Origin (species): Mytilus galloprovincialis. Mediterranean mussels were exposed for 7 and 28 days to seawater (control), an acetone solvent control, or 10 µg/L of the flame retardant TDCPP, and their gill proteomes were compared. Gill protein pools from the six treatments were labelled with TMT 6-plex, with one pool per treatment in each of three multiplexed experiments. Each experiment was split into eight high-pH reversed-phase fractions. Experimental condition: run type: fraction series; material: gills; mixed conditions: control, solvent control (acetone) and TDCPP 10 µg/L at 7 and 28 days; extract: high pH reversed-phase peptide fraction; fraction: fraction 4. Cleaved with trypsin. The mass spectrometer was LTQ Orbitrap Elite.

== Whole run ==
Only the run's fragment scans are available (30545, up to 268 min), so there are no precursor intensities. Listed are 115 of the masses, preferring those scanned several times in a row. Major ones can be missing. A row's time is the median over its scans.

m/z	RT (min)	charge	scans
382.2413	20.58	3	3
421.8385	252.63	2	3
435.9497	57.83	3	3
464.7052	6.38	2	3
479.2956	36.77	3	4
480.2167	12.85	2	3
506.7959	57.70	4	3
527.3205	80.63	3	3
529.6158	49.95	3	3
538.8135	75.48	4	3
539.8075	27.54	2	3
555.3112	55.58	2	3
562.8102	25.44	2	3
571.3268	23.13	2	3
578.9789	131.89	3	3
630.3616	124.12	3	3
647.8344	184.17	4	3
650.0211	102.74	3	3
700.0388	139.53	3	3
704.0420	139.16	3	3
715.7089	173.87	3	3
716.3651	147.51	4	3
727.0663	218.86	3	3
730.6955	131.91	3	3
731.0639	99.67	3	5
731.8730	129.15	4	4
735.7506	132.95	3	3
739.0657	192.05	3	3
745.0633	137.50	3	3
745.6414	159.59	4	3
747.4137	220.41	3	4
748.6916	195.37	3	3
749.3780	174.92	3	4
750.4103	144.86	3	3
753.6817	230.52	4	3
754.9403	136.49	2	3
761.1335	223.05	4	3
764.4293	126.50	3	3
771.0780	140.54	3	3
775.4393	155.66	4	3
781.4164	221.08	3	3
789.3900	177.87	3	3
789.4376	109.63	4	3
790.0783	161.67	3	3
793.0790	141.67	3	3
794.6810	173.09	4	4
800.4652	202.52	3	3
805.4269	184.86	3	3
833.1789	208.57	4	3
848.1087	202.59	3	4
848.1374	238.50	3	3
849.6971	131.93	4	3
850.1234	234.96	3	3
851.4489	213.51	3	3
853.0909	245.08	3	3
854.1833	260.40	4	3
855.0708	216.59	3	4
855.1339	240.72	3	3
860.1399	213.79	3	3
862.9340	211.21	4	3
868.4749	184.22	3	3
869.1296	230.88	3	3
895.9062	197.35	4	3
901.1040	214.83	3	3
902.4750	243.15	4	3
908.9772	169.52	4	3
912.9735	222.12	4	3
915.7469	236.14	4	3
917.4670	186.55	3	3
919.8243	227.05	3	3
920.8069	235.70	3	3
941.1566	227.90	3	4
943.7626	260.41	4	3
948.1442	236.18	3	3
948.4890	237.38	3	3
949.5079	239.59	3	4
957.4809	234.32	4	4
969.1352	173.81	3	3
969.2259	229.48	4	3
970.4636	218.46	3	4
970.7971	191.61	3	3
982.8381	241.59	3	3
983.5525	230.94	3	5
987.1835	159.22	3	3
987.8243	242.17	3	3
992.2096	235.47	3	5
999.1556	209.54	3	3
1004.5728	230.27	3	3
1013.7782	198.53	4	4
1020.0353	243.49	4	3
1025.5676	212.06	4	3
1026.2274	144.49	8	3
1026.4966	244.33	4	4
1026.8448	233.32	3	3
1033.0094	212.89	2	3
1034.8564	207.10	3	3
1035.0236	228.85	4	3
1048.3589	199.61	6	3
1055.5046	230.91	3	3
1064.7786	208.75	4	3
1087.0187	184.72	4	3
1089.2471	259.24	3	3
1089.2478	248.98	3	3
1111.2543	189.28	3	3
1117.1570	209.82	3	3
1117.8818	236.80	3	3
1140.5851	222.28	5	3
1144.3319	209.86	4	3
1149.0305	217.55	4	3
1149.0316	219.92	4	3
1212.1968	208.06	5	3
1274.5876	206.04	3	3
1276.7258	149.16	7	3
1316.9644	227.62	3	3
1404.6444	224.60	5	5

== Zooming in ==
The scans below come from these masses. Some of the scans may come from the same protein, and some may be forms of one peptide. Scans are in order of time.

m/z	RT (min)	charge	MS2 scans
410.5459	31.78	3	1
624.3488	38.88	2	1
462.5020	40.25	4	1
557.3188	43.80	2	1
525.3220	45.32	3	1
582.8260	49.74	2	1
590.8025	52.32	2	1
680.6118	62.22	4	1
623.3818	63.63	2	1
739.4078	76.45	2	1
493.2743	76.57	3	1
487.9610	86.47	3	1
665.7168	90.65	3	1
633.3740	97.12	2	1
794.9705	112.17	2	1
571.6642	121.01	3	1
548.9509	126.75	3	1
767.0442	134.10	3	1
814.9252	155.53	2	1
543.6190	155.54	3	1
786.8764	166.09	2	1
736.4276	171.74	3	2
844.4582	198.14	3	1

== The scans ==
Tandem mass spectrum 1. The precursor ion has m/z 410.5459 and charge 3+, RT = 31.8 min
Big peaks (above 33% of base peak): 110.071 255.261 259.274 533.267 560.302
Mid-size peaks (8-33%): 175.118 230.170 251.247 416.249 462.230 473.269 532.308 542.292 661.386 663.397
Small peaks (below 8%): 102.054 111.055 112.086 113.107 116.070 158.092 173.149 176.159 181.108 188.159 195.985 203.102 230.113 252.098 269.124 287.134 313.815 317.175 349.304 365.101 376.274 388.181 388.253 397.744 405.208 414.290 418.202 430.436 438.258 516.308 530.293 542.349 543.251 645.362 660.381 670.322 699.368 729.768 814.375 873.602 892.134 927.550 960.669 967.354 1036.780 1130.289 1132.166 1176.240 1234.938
Hits:
1) [TMT6plex]-WGSHAGTER | 99%
Fragment annotation: imm(H) (110.07) | b3 (560.30) | y5 (533.27) | a3 (532.31) | y4 (462.23) | intact tag (230.17) | b2 (473.27) | y1 (175.12) | b3-H2O (542.29) | b1 (416.25) | y8 (814.38) | y1-NH3 (158.09) | y2-NH3 (287.13) | a1 (388.25) | imm(E) (102.05) | y6 (670.32) | y3-NH3 (388.18) | y3 (405.21) | internal-AGT (230.11) | imm(R-NH3) (112.09)

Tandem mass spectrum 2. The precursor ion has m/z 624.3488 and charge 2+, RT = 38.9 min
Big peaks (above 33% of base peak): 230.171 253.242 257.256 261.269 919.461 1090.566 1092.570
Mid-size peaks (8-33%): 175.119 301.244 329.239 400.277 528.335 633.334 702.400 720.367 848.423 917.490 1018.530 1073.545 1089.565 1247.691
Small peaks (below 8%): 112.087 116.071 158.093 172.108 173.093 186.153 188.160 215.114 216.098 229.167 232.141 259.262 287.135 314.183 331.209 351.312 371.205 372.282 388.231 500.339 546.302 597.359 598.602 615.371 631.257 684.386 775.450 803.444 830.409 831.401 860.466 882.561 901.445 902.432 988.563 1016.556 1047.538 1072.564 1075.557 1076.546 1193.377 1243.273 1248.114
Hits:
1) [TMT6plex]-VAQSSTGGVGR | 99%
Fragment annotation: y10 (919.46) | intact tag (230.17) | b8 (917.49) | a1 (301.24) | b1 (329.24) | y1 (175.12) | b3 (528.34) | y9 (848.42) | precursor (1247.69) | b2 (400.28) | y8 (720.37) | b5 (702.40) | y7 (633.33) | y2-NH3 (215.11) | b4 (615.37) | y1-NH3 (158.09) | y6 (546.30) | b7 (860.47) | b5-H2O (684.39) | b6 (803.44) | y9-NH3 (831.40) | imm(R-NH3) (112.09) | y4-NH3 (371.21) | a9 (988.56) | y10-NH3 (902.43) | y3-NH3 (314.18) | b9 (1016.56) | internal-TGG (216.10) | a2 (372.28) | y2 (232.14) | b4-H2O (597.36) | a3 (500.34) | y10-H2O (901.45) | y4 (388.23) | a6 (775.45) | y3 (331.21) | y9-H2O (830.41) | internal-AQS (287.14)

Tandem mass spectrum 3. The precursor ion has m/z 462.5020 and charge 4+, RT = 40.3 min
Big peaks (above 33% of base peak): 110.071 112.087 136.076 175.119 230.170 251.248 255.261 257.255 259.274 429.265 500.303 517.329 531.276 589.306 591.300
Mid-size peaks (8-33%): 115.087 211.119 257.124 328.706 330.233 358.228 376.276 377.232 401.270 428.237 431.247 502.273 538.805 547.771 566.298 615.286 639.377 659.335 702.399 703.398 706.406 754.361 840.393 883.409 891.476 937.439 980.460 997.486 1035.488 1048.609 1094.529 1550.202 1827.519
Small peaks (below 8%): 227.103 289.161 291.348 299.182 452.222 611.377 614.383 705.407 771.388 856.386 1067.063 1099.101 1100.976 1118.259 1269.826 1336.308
Hits:
1) [TMT6plex]-GAAARPPPEYYNRR | 99%
Fragment annotation: imm(Y) (136.08) | b3 (429.27) | y1 (175.12) | intact tag (230.17) | b4 (500.30) | y4-NH3 (591.30) | imm(R-NH3) (112.09) | y7 (997.49) | b2 (358.23) | y7-NH3 (980.46) | y5-NH3 (754.36) | b5-NH3 (639.38) | y3-NH3 (428.24) | y8 (1094.53) | y6-NH3 (883.41) | a3 (401.27) | a2 (330.23) | b5++ (328.71) | b9++ (538.81) | y8++ (547.77) | b6++ (377.23) | internal-AAR (299.18) | y5 (771.39)

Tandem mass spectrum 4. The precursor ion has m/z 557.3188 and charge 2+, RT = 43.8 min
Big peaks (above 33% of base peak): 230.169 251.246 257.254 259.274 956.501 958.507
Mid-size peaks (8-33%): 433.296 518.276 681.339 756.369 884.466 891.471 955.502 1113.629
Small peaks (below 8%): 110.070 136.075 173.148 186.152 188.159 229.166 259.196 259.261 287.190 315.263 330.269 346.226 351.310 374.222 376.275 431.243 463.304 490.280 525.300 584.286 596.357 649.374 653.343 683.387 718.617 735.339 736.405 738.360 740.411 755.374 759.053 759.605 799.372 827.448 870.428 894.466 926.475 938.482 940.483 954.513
Hits:
1) [TMT6plex]-GSGSYGK[TMT6plex] | 90%
Fragment annotation: intact tag (230.17) | precursor (1113.63) | y2 (433.30) | b5 (681.34) | b4 (518.28) | a5 (653.34) | y1 (376.28) | y5 (740.41) | b6 (738.36) | y3 (596.36) | b1 (287.19) | a2 (346.23) | b3 (431.24) | y6 (827.45) | a4 (490.28) | b2 (374.22) | y4 (683.39) | a1 (259.20) | imm(Y) (136.08)

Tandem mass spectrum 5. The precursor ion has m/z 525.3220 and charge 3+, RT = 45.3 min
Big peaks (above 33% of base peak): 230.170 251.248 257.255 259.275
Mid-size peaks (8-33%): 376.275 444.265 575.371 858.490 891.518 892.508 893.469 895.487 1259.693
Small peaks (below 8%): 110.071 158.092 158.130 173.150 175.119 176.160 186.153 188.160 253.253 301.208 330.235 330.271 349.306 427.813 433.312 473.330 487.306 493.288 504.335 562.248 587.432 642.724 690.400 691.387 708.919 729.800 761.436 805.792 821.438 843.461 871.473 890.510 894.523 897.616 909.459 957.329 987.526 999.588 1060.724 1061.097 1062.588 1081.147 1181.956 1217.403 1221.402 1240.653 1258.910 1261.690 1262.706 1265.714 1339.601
Hits:
1) [TMT6plex]-K[TMT6plex]EPADAQK[TMT6plex] | 90%
Fragment annotation: intact tag (230.17) | y6 (858.49) | y1 (376.28) | y3 (575.37) | y7 (987.53) | y5 (761.44) | b5 (999.59) | y4 (690.40) | y2 (504.34) | b1 (587.43) | y2-NH3 (487.31)

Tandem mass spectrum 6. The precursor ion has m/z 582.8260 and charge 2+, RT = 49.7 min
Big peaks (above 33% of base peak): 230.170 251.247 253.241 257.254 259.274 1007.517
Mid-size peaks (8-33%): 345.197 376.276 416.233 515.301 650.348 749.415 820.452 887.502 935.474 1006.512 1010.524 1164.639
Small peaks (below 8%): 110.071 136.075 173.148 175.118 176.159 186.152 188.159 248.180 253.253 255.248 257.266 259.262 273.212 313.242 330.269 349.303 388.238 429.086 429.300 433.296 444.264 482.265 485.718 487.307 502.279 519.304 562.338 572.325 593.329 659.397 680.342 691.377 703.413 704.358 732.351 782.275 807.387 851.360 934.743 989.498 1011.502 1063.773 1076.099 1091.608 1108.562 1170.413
Hits:
1) [TMT6plex]-DAVGC[Carbamidomethyl]GK[TMT6plex] | 99%
Fragment annotation: intact tag (230.17) | y4 (650.35) | b1 (345.20) | b2 (416.23) | y6 (820.45) | precursor (1164.64) | b3 (515.30) | y1 (376.28) | y5 (749.42) | a2 (388.24) | b4 (572.33) | y2 (433.30) | a3 (487.31) | y3 (593.33) | a5 (704.36) | b5 (732.35)

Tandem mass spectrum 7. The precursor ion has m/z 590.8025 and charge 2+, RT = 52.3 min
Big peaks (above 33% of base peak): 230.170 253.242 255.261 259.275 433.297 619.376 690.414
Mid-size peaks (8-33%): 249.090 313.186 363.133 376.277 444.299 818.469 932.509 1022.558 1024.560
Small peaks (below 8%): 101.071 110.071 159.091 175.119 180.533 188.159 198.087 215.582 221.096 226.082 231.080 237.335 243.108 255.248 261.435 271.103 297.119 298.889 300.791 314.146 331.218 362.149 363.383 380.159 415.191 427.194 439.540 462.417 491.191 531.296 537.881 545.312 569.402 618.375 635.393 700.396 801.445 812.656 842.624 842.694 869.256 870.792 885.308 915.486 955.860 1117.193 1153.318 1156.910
Hits:
1) M[Oxidation]TNQAWGK[TMT6plex] | 99%
Fragment annotation: y2 (433.30) | y3 (619.38) | intact tag (230.17) | y4 (690.41) | b2 (249.09) | y1 (376.28) | b3 (363.13) | y6 (932.51) | y5 (818.47) | internal-NQA (314.15) | b2-H2O (231.08) | a2 (221.10) | b4 (491.19) | imm(Q) (101.07) | y5-NH3 (801.45) | y6-NH3 (915.49) | imm(W) (159.09) | internal-TNQA (415.19) | b4-CH4SO (427.19)

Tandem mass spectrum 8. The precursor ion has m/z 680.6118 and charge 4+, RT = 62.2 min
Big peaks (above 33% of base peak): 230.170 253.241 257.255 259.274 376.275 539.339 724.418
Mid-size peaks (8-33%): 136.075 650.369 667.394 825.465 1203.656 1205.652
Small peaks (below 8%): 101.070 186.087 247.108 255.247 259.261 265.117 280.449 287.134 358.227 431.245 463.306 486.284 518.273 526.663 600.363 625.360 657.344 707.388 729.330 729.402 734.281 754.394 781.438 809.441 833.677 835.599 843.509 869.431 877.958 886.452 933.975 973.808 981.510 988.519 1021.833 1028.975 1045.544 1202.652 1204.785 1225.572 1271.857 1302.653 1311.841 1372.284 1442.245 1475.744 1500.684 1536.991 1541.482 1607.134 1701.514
Hits:
1) [TMT6plex]-GAAGREDK[TMT6plex]SENTGYTGQYK[TMT6plex] | 99%
Fragment annotation: y4 (724.42) | y2 (539.34) | intact tag (230.17) | y1 (376.28) | y5 (825.47) | imm(Y) (136.08) | y3 (667.39) | y3-NH3 (650.37) | y7 (1045.54) | b7 (886.45) | y4-NH3 (707.39) | b5-NH3 (625.36) | y6 (988.52) | b7-NH3 (869.43) | b4 (486.28) | b6-NH3 (754.39) | imm(Q) (101.07) | b2 (358.23) | internal-TGQ (287.13)

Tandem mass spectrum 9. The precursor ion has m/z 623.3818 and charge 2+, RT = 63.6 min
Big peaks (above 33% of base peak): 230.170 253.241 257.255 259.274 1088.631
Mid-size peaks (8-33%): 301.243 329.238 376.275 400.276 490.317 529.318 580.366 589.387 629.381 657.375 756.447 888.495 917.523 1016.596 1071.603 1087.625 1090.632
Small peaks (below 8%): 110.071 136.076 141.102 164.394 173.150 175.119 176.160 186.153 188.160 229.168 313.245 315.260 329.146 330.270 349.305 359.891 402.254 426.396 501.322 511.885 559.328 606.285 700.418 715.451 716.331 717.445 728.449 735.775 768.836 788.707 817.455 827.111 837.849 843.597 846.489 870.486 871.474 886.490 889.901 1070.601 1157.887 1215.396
Hits:
1) [TMT6plex]-VAEQVNK[TMT6plex] | 99%
Fragment annotation: intact tag (230.17) | y6 (917.52) | b4 (657.38) | y1 (376.28) | b3 (529.32) | a1 (301.24) | y2 (490.32) | b1 (329.24) | y3 (589.39) | b5 (756.45) | b2 (400.28) | a4 (629.38) | y5 (846.49) | y4 (717.45) | a5 (728.45) | b6 (870.49) | y4-NH3 (700.42) | internal-AEQ (329.15) | a3 (501.32)

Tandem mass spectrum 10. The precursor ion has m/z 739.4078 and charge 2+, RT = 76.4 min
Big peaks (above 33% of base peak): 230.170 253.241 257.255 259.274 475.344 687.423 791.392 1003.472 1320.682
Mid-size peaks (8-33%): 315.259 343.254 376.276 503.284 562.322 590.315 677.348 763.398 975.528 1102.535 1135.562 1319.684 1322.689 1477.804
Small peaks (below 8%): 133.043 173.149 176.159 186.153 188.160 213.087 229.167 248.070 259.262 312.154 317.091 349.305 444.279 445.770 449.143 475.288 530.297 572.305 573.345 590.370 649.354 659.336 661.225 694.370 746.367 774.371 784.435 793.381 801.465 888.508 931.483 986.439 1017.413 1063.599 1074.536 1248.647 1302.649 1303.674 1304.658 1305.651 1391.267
Hits:
1) [TMT6plex]-IC[Carbamidomethyl]SSNPDVK[TMT6plex] | 99%
Fragment annotation: intact tag (230.17) | y4 (687.42) | b7 (1003.47) | y2 (475.34) | b5 (791.39) | y1 (376.28) | b1 (343.25) | a1 (315.26) | y8 (1135.56) | a5 (763.40) | b4 (677.35) | b2 (503.28) | b3 (590.32) | precursor (1477.80) | y7 (975.53) | b8 (1102.54) | a3 (562.32) | a4 (649.35) | y3 (590.37) | y5 (801.47) | b4-H2O (659.34) | a2 (475.29) | internal-C[Carbamidomethyl]SSN (449.14) | y5-NH3 (784.44) | internal-PDV (312.15) | y3-NH3 (573.35) | b7-NH3 (986.44) | b5-NH3 (774.37) | imm(C(cam)) (133.04) | b3-H2O (572.31)

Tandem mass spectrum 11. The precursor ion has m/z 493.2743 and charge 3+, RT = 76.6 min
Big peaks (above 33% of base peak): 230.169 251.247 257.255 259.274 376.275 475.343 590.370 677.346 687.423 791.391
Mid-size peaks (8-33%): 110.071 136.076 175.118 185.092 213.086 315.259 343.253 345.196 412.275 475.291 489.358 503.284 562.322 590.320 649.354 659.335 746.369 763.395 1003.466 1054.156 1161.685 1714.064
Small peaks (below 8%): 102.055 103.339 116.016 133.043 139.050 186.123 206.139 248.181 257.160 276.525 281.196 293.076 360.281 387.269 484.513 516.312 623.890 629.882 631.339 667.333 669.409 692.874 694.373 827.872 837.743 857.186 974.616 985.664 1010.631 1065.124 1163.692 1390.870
Same neutral mass as scan 10, in a different charge state and at about the same time. Recurring here: scan 10's b3, b4, b5, b7, y1, y2, y3 and y4.
Hits:
1) [TMT6plex]-IC[Carbamidomethyl]SSNPDVK[TMT6plex] | 99%
Fragment annotation: y1 (376.28) | y2 (475.34) | y3 (590.37) | intact tag (230.17) | b5 (791.39) | y4 (687.42) | b4 (677.35) | b2 (503.28) | b1 (343.25) | b3 (590.32) | a4 (649.35) | b4-H2O (659.34) | internal-PD (213.09) | a5 (763.40) | a3 (562.32) | b7 (1003.47) | internal-PD-CO (185.09) | a1 (315.26) | a2 (475.29) | y4-H2O (669.41) | imm(C(cam)) (133.04)

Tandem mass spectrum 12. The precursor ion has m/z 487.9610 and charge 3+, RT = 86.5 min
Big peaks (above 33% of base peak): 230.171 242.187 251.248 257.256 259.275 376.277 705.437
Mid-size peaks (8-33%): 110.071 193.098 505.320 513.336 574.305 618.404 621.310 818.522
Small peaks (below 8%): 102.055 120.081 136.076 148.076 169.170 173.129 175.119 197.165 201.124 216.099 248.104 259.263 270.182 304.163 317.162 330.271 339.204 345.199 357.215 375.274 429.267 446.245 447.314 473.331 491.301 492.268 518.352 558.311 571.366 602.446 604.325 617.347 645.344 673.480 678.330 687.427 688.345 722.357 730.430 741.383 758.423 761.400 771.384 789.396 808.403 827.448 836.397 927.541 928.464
Hits:
1) [TMT6plex]-AQESLSVAAK[TMT6plex] | 90%
Fragment annotation: y1 (376.28) | intact tag (230.17) | y3 (518.35) | y2 (447.31) | b3 (558.31) | imm(E) (102.06) | b4 (645.34) | y5-NH3 (687.43) | b6-H2O (827.45) | a4 (617.35) | b5 (758.42) | a5 (730.43) | b2 (429.27)

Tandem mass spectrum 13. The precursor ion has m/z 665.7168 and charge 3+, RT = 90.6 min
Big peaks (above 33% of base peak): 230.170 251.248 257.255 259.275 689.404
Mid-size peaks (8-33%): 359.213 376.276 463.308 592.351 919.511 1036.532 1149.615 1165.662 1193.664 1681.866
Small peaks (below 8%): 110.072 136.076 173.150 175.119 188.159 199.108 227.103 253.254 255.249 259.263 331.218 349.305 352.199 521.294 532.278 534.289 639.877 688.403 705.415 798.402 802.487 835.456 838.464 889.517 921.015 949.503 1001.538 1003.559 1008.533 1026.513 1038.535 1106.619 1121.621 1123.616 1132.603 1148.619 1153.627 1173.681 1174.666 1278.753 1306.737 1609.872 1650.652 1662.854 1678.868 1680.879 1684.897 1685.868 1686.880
Hits:
1) [TMT6plex]-EFK[TMT6plex]ENSIPESK[TMT6plex] | 99%
Fragment annotation: y4 (689.40) | intact tag (230.17) | b6 (1193.66) | y2 (463.31) | a6 (1165.66) | y1 (376.28) | y3 (592.35) | b1 (359.21) | b5 (1106.62) | a7 (1278.75) | y8 (1132.60) | y7 (1003.56) | b7 (1306.74) | y6 (889.52) | a1 (331.22) | y5 (802.49)

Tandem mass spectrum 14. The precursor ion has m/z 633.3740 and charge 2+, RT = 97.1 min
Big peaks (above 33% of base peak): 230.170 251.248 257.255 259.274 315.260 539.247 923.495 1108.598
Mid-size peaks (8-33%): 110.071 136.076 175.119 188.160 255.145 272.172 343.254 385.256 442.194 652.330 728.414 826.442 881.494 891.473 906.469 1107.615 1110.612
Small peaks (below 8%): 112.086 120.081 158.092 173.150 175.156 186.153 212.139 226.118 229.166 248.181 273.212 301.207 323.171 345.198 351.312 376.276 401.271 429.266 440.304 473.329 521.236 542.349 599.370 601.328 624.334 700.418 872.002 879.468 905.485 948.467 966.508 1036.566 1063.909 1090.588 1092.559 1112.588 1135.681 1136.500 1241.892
Hits:
1) [TMT6plex]-LPPQTDIPR | 99%
Fragment annotation: intact tag (230.17) | y8 (923.50) | a1 (315.26) | internal-PPQTD (539.25) | b1 (343.25) | y3 (385.26) | y7 (826.44) | y1 (175.12) | b6 (881.49) | y2 (272.17) | y8-NH3 (906.47) | y2-NH3 (255.15) | internal-PPQTDI (652.33) | internal-PQTD (442.19) | y5 (601.33) | y8-H2O (905.49) | internal-PPQ (323.17) | y1-NH3 (158.09) | imm(R-NH3) (112.09) | b2 (440.30)

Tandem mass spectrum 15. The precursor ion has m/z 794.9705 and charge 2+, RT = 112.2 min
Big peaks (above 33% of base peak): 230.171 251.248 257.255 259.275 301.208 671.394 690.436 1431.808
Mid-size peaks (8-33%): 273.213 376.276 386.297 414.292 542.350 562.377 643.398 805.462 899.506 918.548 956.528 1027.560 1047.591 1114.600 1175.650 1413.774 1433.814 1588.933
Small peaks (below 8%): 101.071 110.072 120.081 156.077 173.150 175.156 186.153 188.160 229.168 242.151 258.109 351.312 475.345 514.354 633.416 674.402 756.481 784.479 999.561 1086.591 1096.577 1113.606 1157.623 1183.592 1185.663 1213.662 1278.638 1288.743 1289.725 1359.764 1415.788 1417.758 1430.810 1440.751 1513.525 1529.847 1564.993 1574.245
Hits:
1) [TMT6plex]-AIQELDGASVK[TMT6plex] | 99%
Fragment annotation: intact tag (230.17) | b1 (301.21) | y5 (690.44) | b4 (671.39) | b6 (899.51) | y1 (376.28) | b2 (414.29) | a1 (273.21) | b3 (542.35) | b8 (1027.56) | y7 (918.55) | y6 (805.46) | y8 (1047.59) | y3 (562.38) | precursor (1588.93) | b7 (956.53) | y9 (1175.65) | b9 (1114.60) | a4 (643.40) | a2 (386.30) | b5 (784.48) | y2 (475.35) | b10 (1213.66) | y4 (633.42) | y10 (1288.74) | b9-H2O (1096.58) | internal-QE (258.11) | internal-IQ (242.15) | a3 (514.35) | a5 (756.48) | a10 (1185.66) | imm(Q) (101.07)

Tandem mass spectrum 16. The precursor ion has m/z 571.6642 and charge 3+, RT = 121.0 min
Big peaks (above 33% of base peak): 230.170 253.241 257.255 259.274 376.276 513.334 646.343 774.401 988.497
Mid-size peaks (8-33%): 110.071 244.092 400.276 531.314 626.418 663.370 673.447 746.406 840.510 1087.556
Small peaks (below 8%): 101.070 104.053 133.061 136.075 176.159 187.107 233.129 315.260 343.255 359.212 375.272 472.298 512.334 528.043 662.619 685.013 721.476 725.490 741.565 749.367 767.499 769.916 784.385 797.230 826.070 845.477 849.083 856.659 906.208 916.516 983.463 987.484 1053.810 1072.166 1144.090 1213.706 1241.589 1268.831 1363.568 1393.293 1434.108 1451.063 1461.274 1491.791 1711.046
Hits:
1) [TMT6plex]-IGMDQVDVIHK[TMT6plex] | 99%
Fragment annotation: b7 (988.50) | b4 (646.34) | y2 (513.33) | b5 (774.40) | y1 (376.28) | intact tag (230.17) | imm(H) (110.07) | b3 (531.31) | b8 (1087.56) | y3 (626.42) | y5 (840.51) | internal-DQ (244.09) | a5 (746.41) | b2 (400.28) | b1 (343.26) | a1 (315.26) | imm(Q) (101.07) | y4 (725.49) | imm(M) (104.05)

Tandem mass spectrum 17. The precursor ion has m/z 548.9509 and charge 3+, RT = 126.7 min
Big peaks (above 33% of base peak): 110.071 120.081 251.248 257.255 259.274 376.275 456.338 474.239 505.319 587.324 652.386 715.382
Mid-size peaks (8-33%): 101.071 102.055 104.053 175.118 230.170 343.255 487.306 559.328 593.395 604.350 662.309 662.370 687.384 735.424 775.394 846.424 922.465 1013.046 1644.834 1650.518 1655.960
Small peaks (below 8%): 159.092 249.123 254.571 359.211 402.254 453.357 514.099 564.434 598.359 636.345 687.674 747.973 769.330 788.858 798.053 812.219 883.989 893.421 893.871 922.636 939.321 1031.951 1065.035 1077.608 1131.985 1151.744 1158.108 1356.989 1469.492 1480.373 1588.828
Hits:
1) [TMT6plex]-EDIQMM[Oxidation]FEK[TMT6plex] | 98%
Fragment annotation: b4 (715.38) | b2 (474.24) | b3 (587.32) | y3 (652.39) | y1 (376.28) | imm(F) (120.08) | y2 (505.32) | b5 (846.42) | intact tag (230.17) | y4-CH4SO (735.42) | imm(M) (104.05) | a4 (687.38) | imm(E) (102.06) | y2-H2O (487.31) | imm(Q) (101.07) | a3 (559.33) | precursor (1644.83) | b1 (359.21)

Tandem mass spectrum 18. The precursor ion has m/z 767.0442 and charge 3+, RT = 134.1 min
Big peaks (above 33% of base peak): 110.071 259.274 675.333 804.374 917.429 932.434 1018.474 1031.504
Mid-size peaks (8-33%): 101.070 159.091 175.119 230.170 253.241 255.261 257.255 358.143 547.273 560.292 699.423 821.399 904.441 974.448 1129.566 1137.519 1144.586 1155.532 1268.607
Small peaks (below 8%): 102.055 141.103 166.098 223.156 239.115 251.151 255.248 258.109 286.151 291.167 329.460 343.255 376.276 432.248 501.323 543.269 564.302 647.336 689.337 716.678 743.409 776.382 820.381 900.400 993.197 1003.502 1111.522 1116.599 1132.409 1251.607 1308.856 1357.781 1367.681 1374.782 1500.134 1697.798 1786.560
Hits:
1) [TMT6plex]-MADQEQVLHTPMEWAQR | 99%
Fragment annotation: y7 (917.43) | b6 (932.43) | b5 (804.37) | b7 (1031.50) | b4 (675.33) | imm(H) (110.07) | y8 (1018.47) | y9 (1155.53) | b3 (547.27) | b8 (1144.59) | intact tag (230.17) | y10 (1268.61) | a6 (904.44) | y4 (560.29) | imm(Q) (101.07) | y1 (175.12) | y9-H2O (1137.52) | internal-PME (358.14) | imm(W) (159.09) | y6 (820.38) | a7 (1003.50) | a5 (776.38) | y7-NH3 (900.40) | imm(E) (102.06) | b2 (432.25) | a4 (647.34) | y11 (1367.68) | internal-HT (239.12) | internal-LH (251.15) | y5 (689.34) | internal-QE (258.11) | y2-NH3 (286.15) | y10-NH3 (1251.61) | internal-LH-CO (223.16) | y4-NH3 (543.27)

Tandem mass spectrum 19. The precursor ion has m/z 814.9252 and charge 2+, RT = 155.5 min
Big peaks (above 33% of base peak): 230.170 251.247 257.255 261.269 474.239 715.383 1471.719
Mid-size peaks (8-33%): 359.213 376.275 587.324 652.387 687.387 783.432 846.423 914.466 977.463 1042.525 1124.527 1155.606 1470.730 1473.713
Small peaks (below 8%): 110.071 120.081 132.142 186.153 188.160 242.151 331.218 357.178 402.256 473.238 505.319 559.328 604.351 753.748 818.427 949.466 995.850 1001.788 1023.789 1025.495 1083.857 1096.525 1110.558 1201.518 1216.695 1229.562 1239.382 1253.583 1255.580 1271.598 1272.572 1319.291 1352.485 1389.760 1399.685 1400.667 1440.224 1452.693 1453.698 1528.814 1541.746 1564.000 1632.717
Compared with scan 17, this peptide measures about 16.00 Da lighter. Recurring here: that scan's b1, b2, b3, b4, b5, y1, y2 and y3.
Hits:
1) [TMT6plex]-EDIQMMFEK[TMT6plex] | 99%
Fragment annotation: b2 (474.24) | intact tag (230.17) | b4 (715.38) | b5 (846.42) | b3 (587.32) | y3 (652.39) | b6 (977.46) | y7 (1155.61) | y1 (376.28) | y4 (783.43) | a4 (687.39) | y5 (914.47) | y6 (1042.53) | b1 (359.21) | b7 (1124.53) | a5 (818.43) | y2 (505.32) | internal-DIQ (357.18) | a1 (331.22) | b8 (1253.58) | a3 (559.33) | y6-NH3 (1025.50) | a6 (949.47) | imm(F) (120.08)

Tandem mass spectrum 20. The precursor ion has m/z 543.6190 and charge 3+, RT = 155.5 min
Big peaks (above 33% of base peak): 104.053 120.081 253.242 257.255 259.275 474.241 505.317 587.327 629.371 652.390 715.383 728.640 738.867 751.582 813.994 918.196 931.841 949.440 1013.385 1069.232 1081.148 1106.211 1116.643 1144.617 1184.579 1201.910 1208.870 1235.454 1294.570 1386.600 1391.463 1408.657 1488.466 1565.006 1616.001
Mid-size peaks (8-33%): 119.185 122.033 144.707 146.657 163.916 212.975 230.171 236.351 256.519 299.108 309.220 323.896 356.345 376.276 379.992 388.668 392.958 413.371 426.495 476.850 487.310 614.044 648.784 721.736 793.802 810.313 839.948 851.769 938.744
Same neutral mass as scan 19, in a different charge state and at about the same time. The peaks in common include scan 19's b2, b3, b4, y1, y2 and y3.
Hits:
1) [TMT6plex]-EDIQMMFEK[TMT6plex] | 99%
Fragment annotation: b4 (715.38) | y3 (652.39) | b2 (474.24) | b3 (587.33) | imm(F) (120.08) | y2 (505.32) | imm(M) (104.05) | y1 (376.28) | y2-H2O (487.31) | intact tag (230.17)

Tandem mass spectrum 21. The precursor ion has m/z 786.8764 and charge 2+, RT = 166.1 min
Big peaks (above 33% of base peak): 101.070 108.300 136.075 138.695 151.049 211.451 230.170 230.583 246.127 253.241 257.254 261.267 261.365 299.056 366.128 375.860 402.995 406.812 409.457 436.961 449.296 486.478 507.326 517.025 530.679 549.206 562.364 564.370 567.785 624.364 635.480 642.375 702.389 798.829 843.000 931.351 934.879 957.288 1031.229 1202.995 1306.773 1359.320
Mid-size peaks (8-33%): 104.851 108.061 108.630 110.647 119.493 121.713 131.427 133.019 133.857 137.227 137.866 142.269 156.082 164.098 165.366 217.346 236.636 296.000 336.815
Hits: no confident match

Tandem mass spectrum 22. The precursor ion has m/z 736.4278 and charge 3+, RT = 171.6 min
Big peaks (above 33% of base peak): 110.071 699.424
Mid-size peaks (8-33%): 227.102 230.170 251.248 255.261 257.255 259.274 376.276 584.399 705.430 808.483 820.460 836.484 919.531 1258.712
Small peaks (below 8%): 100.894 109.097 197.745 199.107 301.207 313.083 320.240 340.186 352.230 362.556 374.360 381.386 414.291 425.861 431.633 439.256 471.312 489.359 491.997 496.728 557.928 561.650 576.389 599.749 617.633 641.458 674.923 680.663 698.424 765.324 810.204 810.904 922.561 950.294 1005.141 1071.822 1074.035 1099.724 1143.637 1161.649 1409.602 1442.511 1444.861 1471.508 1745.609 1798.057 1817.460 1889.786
Hits:
1) [TMT6plex]-AIGIDHIPELVDESIK[TMT6plex] | 99%
Fragment annotation: b5 (699.42) | imm(H) (110.07) | y5 (820.46) | b6 (836.48) | y9 (1258.71) | y4 (705.43) | y6 (919.53) | internal-PE (227.10) | b4 (584.40) | y1 (376.28) | intact tag (230.17) | a6 (808.48) | y3 (576.39) | internal-IPE (340.19) | b3 (471.31) | y8 (1161.65) | y2 (489.36) | internal-PE-CO (199.11) | y8-H2O (1143.64) | b2 (414.29) | b1 (301.21) | internal-PELV (439.26)

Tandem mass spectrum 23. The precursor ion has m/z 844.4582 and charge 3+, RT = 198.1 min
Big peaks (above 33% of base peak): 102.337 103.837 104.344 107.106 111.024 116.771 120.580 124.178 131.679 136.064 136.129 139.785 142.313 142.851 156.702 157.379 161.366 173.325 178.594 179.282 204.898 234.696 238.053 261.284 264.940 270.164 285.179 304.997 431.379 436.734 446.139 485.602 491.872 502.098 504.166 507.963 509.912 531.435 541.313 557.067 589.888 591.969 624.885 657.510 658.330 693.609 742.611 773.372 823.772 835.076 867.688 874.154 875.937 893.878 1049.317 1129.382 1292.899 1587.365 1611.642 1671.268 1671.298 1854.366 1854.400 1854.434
Hits: not identified

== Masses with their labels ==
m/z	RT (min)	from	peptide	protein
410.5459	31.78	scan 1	[TMT6plex]-WGSHAGTER	Novel STAND NTPase 3 domain-containing protein (A0A8B6DXU5)
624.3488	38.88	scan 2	[TMT6plex]-VAQSSTGGVGR	Tubulin polymerization-promoting protein family member 3 (A0A8B6EIH5)
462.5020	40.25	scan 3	[TMT6plex]-GAAARPPPEYYNRR	RNA-binding protein 4 (A0A8B6FIE8)
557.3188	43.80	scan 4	[TMT6plex]-GSGSYGK[TMT6plex]	Tubulin polymerization-promoting protein family member 3 (A0A8B6EIH5)
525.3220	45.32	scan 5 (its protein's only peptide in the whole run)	[TMT6plex]-K[TMT6plex]EPADAQK[TMT6plex]	LRP2-binding protein (A0A8B6E4L5) (rests on one peptide)
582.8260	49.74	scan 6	[TMT6plex]-DAVGC[Carbamidomethyl]GK[TMT6plex]	Calnexin (A0A8B6F1Q0)
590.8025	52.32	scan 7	M[Oxidation]TNQAWGK[TMT6plex]	Tubulin polymerization-promoting protein family member 3 (A0A8B6EIH5)
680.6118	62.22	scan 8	[TMT6plex]-GAAGREDK[TMT6plex]SENTGYTGQYK[TMT6plex]	Tubulin polymerization-promoting protein family member 3 (A0A8B6EIH5)
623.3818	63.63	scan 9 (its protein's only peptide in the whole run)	[TMT6plex]-VAEQVNK[TMT6plex]	E3 ubiquitin-protein ligase UBR4 (A0A8B6FN33) (rests on one peptide)
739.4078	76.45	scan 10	[TMT6plex]-IC[Carbamidomethyl]SSNPDVK[TMT6plex]	Tubulin polymerization-promoting protein family member 3 (A0A8B6EIH5)
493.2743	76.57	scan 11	[TMT6plex]-IC[Carbamidomethyl]SSNPDVK[TMT6plex]	Tubulin polymerization-promoting protein family member 3 (A0A8B6EIH5)
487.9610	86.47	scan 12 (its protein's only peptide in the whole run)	[TMT6plex]-AQESLSVAAK[TMT6plex]	Thiaminase-2/PQQC domain-containing protein (A0A8B6FHG0) (rests on one peptide)
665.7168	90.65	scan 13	[TMT6plex]-EFK[TMT6plex]ENSIPESK[TMT6plex]	Novel STAND NTPase 3 domain-containing protein (A0A8B6DXU5)
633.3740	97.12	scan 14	[TMT6plex]-LPPQTDIPR	Dipeptidase (A0A8B6DQE9)
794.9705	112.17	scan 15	[TMT6plex]-AIQELDGASVK[TMT6plex]	RNA-binding protein 4 (A0A8B6FIE8)
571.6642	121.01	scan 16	[TMT6plex]-IGMDQVDVIHK[TMT6plex]	Dipeptidase (A0A8B6DQE9)
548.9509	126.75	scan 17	[TMT6plex]-EDIQMM[Oxidation]FEK[TMT6plex]	RNA-binding protein 4 (A0A8B6FIE8)
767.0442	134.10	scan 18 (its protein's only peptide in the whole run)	[TMT6plex]-MADQEQVLHTPMEWAQR	Cytosolic prostaglandin-E synthase (A0A8B6CE94) (rests on one peptide)
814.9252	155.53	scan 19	[TMT6plex]-EDIQMMFEK[TMT6plex]	RNA-binding protein 4 (A0A8B6FIE8)
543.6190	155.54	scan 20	[TMT6plex]-EDIQMMFEK[TMT6plex]	RNA-binding protein 4 (A0A8B6FIE8)
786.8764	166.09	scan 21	unassigned	-
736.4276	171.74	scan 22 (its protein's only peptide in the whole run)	[TMT6plex]-AIGIDHIPELVDESIK[TMT6plex]	Protein-L-isoaspartate O-methyltransferase (A0A8B6E3N1) (rests on one peptide)
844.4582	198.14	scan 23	unassigned	-

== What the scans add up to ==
- Scans 1 and 13: 2 peptides of Novel STAND NTPase 3 domain-containing protein (MGAL_10B011578, A0A8B6DXU5). These scans cover residues 193-212 of its 962 residues.
- Scans 2, 4, 7, 8, 10 and 11: 5 peptides of Tubulin polymerization-promoting protein family member 3 (MGAL_10B070910, A0A8B6EIH5). These scans cover residues 31-38, 110-118, 120-130 and 153-178 of its 179 residues.
- Scans 3, 15, 17, 19 and 20: 3 peptides of RNA-binding protein 4 (MGAL_10B084481, A0A8B6FIE8). These scans cover residues 21-29, 56-66 and 203-216 of its 269 residues.
- Scans 14 and 16: 2 peptides of Dipeptidase (MGAL_10B022806, A0A8B6DQE9). These scans cover residues 123-131 and 158-168 of its 452 residues.